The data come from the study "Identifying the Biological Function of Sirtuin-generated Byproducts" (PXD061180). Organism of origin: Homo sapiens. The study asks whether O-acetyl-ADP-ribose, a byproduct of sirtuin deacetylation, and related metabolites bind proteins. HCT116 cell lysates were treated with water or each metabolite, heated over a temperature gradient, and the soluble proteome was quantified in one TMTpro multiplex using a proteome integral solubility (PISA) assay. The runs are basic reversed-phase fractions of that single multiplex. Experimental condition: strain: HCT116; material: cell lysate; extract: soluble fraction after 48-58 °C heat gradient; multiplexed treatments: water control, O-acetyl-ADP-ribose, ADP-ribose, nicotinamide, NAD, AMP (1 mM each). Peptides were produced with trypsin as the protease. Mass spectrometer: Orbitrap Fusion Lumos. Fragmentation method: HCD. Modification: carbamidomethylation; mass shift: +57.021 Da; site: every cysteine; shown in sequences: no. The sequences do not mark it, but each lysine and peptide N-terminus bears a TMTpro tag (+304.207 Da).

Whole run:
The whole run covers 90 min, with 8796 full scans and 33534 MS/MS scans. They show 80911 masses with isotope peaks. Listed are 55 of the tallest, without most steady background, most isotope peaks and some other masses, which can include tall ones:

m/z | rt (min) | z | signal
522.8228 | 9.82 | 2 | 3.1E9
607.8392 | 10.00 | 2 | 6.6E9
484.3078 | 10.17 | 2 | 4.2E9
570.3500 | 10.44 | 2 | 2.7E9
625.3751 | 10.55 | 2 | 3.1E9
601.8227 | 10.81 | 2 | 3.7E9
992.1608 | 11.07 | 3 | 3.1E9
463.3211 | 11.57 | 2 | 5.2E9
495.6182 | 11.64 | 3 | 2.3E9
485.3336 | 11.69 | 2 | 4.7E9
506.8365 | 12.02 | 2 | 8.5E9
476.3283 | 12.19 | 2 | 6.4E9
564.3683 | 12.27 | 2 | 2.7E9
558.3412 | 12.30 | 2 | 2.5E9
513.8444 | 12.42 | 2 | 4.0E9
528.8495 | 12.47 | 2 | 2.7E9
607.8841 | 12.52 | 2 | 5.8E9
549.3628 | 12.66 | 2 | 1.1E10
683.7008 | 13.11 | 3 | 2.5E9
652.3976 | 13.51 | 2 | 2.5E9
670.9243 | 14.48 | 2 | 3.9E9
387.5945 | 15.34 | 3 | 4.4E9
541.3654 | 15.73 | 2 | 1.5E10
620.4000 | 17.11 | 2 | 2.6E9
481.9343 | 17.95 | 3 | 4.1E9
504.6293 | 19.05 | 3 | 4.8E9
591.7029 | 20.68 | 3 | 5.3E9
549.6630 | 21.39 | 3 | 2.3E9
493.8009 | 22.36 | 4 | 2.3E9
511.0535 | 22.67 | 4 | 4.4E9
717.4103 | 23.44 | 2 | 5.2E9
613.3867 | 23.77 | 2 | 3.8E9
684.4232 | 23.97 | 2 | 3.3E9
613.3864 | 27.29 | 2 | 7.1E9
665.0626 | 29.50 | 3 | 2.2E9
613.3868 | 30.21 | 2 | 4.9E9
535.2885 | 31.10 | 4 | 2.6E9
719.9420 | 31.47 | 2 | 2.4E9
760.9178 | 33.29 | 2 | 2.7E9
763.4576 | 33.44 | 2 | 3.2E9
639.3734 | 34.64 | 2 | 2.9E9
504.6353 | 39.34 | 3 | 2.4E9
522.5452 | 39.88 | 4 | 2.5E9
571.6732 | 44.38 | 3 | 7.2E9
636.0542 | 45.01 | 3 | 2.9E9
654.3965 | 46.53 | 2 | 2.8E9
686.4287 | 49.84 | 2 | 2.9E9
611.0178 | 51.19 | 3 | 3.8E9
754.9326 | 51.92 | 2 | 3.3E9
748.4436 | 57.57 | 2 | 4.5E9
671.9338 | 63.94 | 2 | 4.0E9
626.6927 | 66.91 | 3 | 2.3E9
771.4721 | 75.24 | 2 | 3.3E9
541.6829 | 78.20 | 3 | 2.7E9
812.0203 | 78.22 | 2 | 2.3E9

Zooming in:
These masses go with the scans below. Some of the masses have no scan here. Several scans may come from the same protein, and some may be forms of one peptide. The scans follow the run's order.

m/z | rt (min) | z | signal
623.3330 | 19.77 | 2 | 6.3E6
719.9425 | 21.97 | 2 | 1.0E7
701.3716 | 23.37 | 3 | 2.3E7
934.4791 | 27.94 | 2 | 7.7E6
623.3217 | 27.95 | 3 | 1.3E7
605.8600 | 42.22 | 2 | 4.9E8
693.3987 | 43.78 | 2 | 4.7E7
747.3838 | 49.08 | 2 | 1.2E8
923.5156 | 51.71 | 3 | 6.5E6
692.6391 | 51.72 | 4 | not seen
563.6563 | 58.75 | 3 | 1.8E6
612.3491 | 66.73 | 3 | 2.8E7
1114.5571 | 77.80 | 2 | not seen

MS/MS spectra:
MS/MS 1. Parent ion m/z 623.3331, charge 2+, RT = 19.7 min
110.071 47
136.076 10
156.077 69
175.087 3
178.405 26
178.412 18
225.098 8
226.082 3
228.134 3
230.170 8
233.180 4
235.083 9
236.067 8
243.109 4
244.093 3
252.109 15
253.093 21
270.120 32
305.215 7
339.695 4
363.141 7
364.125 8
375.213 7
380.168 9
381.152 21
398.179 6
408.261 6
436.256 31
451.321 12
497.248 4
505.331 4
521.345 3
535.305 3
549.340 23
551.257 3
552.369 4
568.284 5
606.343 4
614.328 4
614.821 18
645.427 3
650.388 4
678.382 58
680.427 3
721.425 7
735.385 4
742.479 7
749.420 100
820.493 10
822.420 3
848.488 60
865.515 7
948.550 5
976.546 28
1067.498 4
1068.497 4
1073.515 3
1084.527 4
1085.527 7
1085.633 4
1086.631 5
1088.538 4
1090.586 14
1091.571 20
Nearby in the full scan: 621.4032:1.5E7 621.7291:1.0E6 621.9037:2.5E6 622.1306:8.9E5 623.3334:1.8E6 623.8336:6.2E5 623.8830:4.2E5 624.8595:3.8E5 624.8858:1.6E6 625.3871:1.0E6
Ions assigned:
- H immonium, 110.071
- y1, 156.077
- internal-VQ, 228.134
- internal-QN, 243.109
- y2-H2O, 252.109
- y2-NH3, 253.093
- y2, 270.120
- tag ion, 305.215
- y3-H2O, 380.168
- y3-NH3, 381.152
- y3, 398.179
- a1, 408.261
- b1, 436.256
- y4, 497.248
- a2, 521.345
- b2, 549.340
- y5-NH3, 551.257
- y5, 568.284
- precursor-H2O++, 614.328
- precursor-NH3++, 614.821
- a3, 650.388
- b3, 678.382
- a4, 721.425
- b4, 749.420
- a5, 820.493
- b5, 848.488
- a6, 948.550
- b6, 976.546
- b7, 1090.586
What it could be:
1. MIEAVQNH | 99%

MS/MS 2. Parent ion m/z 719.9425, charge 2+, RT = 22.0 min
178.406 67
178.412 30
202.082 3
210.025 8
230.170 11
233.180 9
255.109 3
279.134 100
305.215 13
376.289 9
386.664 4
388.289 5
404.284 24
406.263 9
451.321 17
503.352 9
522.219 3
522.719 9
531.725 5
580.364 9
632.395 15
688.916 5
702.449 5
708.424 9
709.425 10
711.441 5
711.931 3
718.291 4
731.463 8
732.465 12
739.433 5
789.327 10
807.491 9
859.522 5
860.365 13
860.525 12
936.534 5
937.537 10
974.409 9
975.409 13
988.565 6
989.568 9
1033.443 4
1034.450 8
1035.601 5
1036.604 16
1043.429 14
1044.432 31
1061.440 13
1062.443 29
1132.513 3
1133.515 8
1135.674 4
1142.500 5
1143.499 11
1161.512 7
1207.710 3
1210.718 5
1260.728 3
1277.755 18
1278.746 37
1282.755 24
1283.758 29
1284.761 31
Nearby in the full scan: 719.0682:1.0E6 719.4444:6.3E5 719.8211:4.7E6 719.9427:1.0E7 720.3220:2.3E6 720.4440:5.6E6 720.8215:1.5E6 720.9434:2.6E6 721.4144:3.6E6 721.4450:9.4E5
Ions assigned:
- tag ion, 305.215
- a1, 376.289
- b1, 404.284
- y1, 451.321
- b2, 503.352
- y2, 580.364
- b3, 632.395
- y4, 807.491
- b5, 859.522
- y5, 936.534
- b6, 988.565
- y6, 1035.601
What it could be:
1. VVELNEK | 30%
2. VVEINEK | 30%
The sequence fits with Ile and with Leu.

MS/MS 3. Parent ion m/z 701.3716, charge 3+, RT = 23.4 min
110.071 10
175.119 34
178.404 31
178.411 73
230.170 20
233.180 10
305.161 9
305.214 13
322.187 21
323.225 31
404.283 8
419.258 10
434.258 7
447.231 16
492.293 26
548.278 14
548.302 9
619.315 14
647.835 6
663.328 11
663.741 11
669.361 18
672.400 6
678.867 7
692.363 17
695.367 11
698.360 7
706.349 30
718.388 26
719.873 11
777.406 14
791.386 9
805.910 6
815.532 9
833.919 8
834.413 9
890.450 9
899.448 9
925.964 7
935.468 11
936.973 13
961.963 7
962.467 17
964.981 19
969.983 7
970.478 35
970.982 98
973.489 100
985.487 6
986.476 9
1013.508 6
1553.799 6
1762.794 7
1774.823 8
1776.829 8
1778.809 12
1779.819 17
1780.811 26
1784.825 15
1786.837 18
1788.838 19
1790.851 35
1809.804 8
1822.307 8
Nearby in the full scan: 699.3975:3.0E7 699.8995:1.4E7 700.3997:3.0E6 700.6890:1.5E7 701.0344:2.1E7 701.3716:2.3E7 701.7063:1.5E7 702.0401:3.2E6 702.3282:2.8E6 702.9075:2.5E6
Ions assigned:
- y1, 175.119
- y2-NH3, 305.161
- tag ion, 305.214
- y2, 322.187
- b1, 419.258
- y4, 492.293
- b2, 548.302
- b7++, 692.363
- precursor-NH3+++, 695.367
- y6, 718.388
- y11++, 777.406
- b5, 791.386
- b10++, 833.919
- b10++ isotope, 834.413
- y11, 1553.799
What it could be:
1. NEGGECKPEGLFR with an M+1 precursor | 99%

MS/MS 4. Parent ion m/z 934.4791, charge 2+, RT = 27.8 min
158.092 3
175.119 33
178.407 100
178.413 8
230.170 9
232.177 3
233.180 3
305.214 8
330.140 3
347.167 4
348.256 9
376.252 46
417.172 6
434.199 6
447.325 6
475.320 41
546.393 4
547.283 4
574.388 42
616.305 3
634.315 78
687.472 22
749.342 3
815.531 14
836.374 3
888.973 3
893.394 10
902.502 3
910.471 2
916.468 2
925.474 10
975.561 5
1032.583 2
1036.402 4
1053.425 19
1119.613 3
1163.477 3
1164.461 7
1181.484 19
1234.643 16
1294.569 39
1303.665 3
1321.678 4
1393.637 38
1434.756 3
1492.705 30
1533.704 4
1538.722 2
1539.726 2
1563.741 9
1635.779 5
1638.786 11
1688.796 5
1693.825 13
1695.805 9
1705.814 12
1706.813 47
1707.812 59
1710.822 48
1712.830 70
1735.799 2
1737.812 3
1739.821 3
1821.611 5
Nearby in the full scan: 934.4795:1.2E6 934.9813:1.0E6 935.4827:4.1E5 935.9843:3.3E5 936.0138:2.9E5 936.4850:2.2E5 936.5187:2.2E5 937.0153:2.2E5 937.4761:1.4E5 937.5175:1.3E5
Ions assigned:
- y1-NH3, 158.092
- y1, 175.119
- tag ion, 305.214
- y3-NH3, 330.140
- y3, 347.167
- a1, 348.256
- b1, 376.252
- y4-NH3, 417.172
- y4, 434.199
- a2, 447.325
- b2, 475.320
- a3, 546.393
- y5, 547.283
- b3, 574.388
- y6-H2O, 616.305
- y6, 634.315
- b4, 687.472
- y7, 749.342
- b5, 815.531
- y8, 836.374
- y9, 893.394
- precursor-H2O++, 925.474
- b6, 975.561
- b7, 1032.583
- y10-NH3, 1036.402
- y10, 1053.425
- b8, 1119.613
- y11-H2O, 1163.477
- y11-NH3, 1164.461
- y11, 1181.484
- b9, 1234.643
- y12, 1294.569
- b10-H2O, 1303.665
- b10, 1321.678
- y13, 1393.637
- b11, 1434.756
- y14, 1492.705
- b14, 1693.825
What it could be:
1. AVVLQCGSDSLSGDR | 99%

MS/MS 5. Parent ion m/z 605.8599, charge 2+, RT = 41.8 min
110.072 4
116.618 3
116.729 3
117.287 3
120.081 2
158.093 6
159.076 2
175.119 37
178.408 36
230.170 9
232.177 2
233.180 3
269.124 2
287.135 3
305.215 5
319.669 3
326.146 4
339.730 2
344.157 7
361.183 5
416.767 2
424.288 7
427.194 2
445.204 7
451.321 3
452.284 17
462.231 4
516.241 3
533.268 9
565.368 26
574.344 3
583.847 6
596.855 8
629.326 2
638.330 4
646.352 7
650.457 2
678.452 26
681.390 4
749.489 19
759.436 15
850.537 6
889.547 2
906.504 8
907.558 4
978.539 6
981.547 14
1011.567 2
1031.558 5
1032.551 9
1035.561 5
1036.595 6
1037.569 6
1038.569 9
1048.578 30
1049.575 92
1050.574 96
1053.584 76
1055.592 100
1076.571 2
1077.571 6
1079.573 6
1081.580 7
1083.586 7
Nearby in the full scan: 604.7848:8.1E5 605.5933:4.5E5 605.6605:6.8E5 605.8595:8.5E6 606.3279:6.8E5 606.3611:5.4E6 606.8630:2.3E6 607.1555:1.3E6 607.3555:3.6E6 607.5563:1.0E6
Ions assigned:
- F immonium, 120.081
- y1-NH3, 158.093
- y1, 175.119
- y2-NH3, 287.135
- tag ion, 305.215
- y3-NH3, 344.157
- y3, 361.183
- a1, 424.288
- y4-NH3, 445.204
- b1, 452.284
- y4, 462.231
- y5-NH3, 516.241
- y5, 533.268
- b2, 565.368
- precursor-H2O++, 596.855
- y6-NH3, 629.326
- y6, 646.352
- a3, 650.457
- b3, 678.452
- b4, 749.489
- y7, 759.436
- b5, 850.537
- b6-H2O, 889.547
- b6, 907.558
- b7, 1036.595
What it could be:
1. FLIATGER | 99%

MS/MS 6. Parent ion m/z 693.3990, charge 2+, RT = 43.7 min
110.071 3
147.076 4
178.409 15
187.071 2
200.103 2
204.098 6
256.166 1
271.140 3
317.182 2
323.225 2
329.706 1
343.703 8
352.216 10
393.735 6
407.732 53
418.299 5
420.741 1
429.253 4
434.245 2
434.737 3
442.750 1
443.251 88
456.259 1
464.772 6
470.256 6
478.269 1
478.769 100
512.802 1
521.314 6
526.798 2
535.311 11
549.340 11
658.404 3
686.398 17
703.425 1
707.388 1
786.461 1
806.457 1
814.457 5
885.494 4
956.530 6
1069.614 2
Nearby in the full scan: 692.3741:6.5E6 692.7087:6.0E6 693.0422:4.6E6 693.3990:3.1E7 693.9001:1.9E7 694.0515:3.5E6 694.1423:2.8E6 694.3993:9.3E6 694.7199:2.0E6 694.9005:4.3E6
Ions assigned:
- H immonium, 110.071
- y1, 147.076
- y2-NH3, 187.071
- internal-QA, 200.103
- y2, 204.098
- internal-AAL, 256.166
- internal-QAA, 271.140
- y3, 317.182
- b1, 418.299
- b5-H2O++, 434.245
- b5-NH3++, 434.737
- b5++, 443.251
- b6-NH3++, 470.256
- b6++, 478.769
- b7-NH3++, 526.798
- b7++, 535.311
- b2, 549.340
- a3, 658.404
- b3, 686.398
- a4, 786.461
- b4, 814.457
- b5, 885.494
- b6, 956.530
- b7, 1069.614
What it could be:
1. LMHQAALLGQ | 99%

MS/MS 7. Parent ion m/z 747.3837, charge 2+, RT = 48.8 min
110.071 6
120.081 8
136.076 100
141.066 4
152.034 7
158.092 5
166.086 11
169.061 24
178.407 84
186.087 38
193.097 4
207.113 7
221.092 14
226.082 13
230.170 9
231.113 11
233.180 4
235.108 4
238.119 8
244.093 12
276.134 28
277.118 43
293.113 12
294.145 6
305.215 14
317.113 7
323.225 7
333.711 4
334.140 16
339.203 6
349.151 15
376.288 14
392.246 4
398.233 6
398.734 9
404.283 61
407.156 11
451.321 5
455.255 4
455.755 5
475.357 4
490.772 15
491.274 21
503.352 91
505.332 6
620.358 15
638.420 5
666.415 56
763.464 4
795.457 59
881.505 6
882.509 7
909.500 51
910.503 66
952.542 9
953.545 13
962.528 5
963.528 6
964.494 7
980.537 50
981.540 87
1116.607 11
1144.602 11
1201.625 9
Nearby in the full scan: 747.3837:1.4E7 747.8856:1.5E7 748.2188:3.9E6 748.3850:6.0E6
Ions assigned:
- F immonium, 120.081
- Y immonium, 136.076
- internal-NA-CO, 158.092
- y1, 166.086
- internal-NA, 186.087
- internal-YG-CO, 193.097
- internal-AY-CO, 207.113
- internal-YG, 221.092
- internal-EN-H2O, 226.082
- internal-AY, 235.108
- internal-EN, 244.093
- y2-H2O, 276.134
- y2-NH3, 277.118
- internal-YE, 293.113
- y2, 294.145
- tag ion, 305.215
- y3-NH3, 334.140
- internal-NAY, 349.151
- a1, 376.288
- b1, 404.283
- internal-YEN, 407.156
- a2, 475.357
- b2, 503.352
- a3, 638.420
- b3, 666.415
- b4, 795.457
- a5, 881.505
- b5, 909.500
- a6, 952.542
- b6-H2O, 962.528
- b6, 980.537
What it could be:
1. VVYENAYGQF | 99%

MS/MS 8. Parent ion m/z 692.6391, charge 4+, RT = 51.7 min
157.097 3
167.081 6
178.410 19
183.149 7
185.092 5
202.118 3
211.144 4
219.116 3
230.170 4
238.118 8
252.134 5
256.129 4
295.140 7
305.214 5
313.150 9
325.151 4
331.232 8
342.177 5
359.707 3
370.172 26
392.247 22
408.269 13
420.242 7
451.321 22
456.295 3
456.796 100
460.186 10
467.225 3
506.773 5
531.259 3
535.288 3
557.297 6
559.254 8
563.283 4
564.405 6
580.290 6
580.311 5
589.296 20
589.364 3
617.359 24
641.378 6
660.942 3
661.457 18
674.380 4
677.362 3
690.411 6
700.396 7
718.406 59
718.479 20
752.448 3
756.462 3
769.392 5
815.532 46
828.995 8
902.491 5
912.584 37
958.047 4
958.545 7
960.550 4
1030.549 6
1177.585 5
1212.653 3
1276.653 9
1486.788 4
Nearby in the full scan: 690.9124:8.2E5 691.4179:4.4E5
Ions assigned:
- internal-PS-CO, 157.097
- internal-PS-H2O, 167.081
- internal-PL-CO, 183.149
- internal-PS, 185.092
- internal-PL, 211.144
- internal-PSA-H2O, 238.118
- internal-PPG, 252.134
- internal-PSA, 256.129
- internal-PSQ-H2O, 295.140
- tag ion, 305.214
- internal-PSQ, 313.150
- y3++, 331.232
- internal-PSAN, 370.172
- b1, 392.247
- y5++, 408.269
- y1, 451.321
- y6++, 456.796
- internal-PSQM[+15.9949], 460.186
- internal-PSANP, 467.225
- internal-PSQM[+15.9949]V, 559.254
- y2, 564.405
- internal-PLPSAN, 580.311
- a3, 589.364
- b3, 617.359
- y10++, 641.378
- y3, 661.457
- a4, 690.411
- b4-H2O, 700.396
- b4, 718.406
- y4, 718.479
- y5, 815.532
- b6, 902.491
- y6, 912.584
- b7, 1030.549
- b8, 1177.585
- b9-CH4SO, 1212.653
- b9, 1276.653
- b11, 1486.788
What it could be:
1. SPQTPSQM[+15.9949]VPLPSANPPGPLK | 99%

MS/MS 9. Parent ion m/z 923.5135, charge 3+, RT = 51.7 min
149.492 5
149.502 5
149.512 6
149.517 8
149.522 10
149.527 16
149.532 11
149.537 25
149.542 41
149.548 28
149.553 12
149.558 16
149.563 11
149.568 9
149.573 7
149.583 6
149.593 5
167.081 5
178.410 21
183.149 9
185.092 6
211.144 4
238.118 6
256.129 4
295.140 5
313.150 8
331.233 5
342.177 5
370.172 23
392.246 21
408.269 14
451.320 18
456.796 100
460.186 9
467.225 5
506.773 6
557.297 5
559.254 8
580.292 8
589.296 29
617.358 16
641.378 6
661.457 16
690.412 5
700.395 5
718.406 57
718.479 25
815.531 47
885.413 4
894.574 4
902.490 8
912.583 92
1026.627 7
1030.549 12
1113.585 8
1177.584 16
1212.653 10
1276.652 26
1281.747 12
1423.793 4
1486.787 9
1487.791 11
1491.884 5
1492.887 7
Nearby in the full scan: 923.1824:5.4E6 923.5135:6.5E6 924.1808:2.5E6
Ions assigned:
- internal-PS-H2O, 167.081
- internal-PL-CO, 183.149
- internal-PS, 185.092
- internal-PL, 211.144
- internal-PSA-H2O, 238.118
- internal-PSA, 256.129
- internal-PSQ-H2O, 295.140
- internal-PSQ, 313.150
- y3++, 331.233
- internal-PSAN, 370.172
- b1, 392.246
- y5++, 408.269
- y1, 451.320
- y6++, 456.796
- internal-PSQM[+15.9949], 460.186
- internal-PSANP, 467.225
- internal-PSQM[+15.9949]V, 559.254
- b3, 617.358
- y10++, 641.378
- y3, 661.457
- a4, 690.412
- b4-H2O, 700.395
- b4, 718.406
- y4, 718.479
- y5, 815.531
- b6, 902.490
- y6, 912.583
- y7, 1026.627
- b7, 1030.549
- b8-CH4SO, 1113.585
- b8, 1177.584
- b9-CH4SO, 1212.653
- b9, 1276.652
- y10, 1281.747
- b11, 1486.787
- b11 isotope, 1487.791
- y12, 1491.884
- y12 isotope, 1492.887
What it could be:
1. SPQTPSQM[+15.9949]VPLPSANPPGPLK with an M+1 precursor | 99%

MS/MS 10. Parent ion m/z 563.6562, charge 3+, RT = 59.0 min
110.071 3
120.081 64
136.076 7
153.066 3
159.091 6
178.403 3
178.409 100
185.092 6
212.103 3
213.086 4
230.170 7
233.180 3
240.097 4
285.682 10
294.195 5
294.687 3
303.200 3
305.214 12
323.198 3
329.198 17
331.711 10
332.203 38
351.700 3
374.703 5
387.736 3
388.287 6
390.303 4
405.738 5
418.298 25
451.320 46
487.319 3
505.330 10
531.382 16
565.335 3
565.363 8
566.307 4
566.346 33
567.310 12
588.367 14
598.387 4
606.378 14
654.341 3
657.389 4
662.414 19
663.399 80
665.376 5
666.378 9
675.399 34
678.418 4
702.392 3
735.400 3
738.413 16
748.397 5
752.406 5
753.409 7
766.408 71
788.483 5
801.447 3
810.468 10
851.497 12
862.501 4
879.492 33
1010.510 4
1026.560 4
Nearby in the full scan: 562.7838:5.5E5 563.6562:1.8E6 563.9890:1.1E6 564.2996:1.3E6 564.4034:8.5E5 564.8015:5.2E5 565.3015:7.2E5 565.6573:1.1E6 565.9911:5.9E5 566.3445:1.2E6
Ions assigned:
- F immonium, 120.081
- internal-PD-CO, 185.092
- internal-PD, 213.086
- tag ion, 305.214
- y3-H2O++, 323.198
- y3++, 332.203
- a1, 390.303
- y4++, 405.738
- b1, 418.298
- y1, 451.320
- b2-H2O, 487.319
- b2, 505.330
- y2, 566.346
- b3-H2O, 588.367
- b3, 606.378
- y3, 663.399
- a4, 738.413
- b4-H2O, 748.397
- b4, 766.408
- y4, 810.468
- a5, 851.497
- b5, 879.492
- b6, 1026.560
What it could be:
1. LSTCIFPDK | 99%

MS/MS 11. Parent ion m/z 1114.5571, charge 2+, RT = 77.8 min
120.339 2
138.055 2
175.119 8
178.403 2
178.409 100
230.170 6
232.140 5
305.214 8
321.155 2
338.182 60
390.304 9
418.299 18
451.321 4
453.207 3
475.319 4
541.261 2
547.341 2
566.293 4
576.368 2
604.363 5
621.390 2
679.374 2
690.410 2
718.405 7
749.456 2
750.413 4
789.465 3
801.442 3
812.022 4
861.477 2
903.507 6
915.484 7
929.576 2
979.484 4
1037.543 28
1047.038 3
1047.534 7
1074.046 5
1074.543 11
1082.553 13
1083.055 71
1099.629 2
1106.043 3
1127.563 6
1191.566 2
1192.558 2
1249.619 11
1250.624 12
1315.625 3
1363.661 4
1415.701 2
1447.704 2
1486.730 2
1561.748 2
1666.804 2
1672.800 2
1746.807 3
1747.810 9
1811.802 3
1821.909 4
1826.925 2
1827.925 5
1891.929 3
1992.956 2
Ions assigned:
- y1, 175.119
- tag ion, 305.214
- y2-NH3, 321.155
- y2, 338.182
- a1, 390.304
- b1, 418.299
- y3, 453.207
- b2, 475.319
- y4, 566.293
- a3, 576.368
- b3, 604.363
- y5, 679.374
- a4, 690.410
- b4, 718.405
- y6, 750.413
- b5-CH4SO, 801.442
- b6-CH4SO, 915.484
- b6, 979.484
- y9, 1037.543
- precursor-CH4SO++, 1082.553
- precursor-NH3++, 1106.043
- b8-CH4SO, 1127.563
- b8, 1191.566
- y11, 1249.619
- y11 isotope, 1250.624
- b10-CH4SO, 1315.625
- y12, 1363.661
- y16-CH4SO, 1746.807
- b15-CH4SO, 1826.925
What it could be:
1. IGENM[+15.9949]NPDGMVALLDYR | 99%

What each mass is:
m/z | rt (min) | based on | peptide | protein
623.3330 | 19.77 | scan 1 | MIEAVQNH | TXNRD1
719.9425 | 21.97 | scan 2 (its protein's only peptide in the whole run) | VVELNEK (only a guess) | CYLD (or a close relative), if the peptide is right (rests on one peptide)
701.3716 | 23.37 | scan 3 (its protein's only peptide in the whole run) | NEGGECKPEGLFR with an M+1 precursor | BUB1 (rests on one peptide)
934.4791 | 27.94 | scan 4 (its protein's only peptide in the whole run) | AVVLQCGSDSLSGDR | HDAC1 (rests on one peptide)
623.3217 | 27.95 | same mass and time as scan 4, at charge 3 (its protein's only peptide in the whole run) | AVVLQCGSDSLSGDR | HDAC1 (rests on one peptide)
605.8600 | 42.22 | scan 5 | FLIATGER | TXNRD1
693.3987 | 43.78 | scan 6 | LMHQAALLGQ | TXNRD1 (or a close relative)
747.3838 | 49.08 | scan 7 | VVYENAYGQF | TXNRD1
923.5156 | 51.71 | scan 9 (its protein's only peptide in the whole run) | SPQTPSQM[+15.9949]VPLPSANPPGPLK with an M+1 precursor | BCL9L (rests on one peptide)
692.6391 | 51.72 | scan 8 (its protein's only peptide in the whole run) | SPQTPSQM[+15.9949]VPLPSANPPGPLK | BCL9L (rests on one peptide)
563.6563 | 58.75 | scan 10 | LSTCIFPDK | GFUS
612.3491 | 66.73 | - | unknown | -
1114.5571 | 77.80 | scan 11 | IGENM[+15.9949]NPDGMVALLDYR | TPT1

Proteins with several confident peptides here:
- Scans 1, 5, 6 and 7: 4 peptides of Thioredoxin reductase 1, cytoplasmic (TXNRD1, Q16881). These scans cover residues 219-228, 251-258, 275-284 and 307-314 of its 649 residues. 1 of the peptides could also come from a close relative.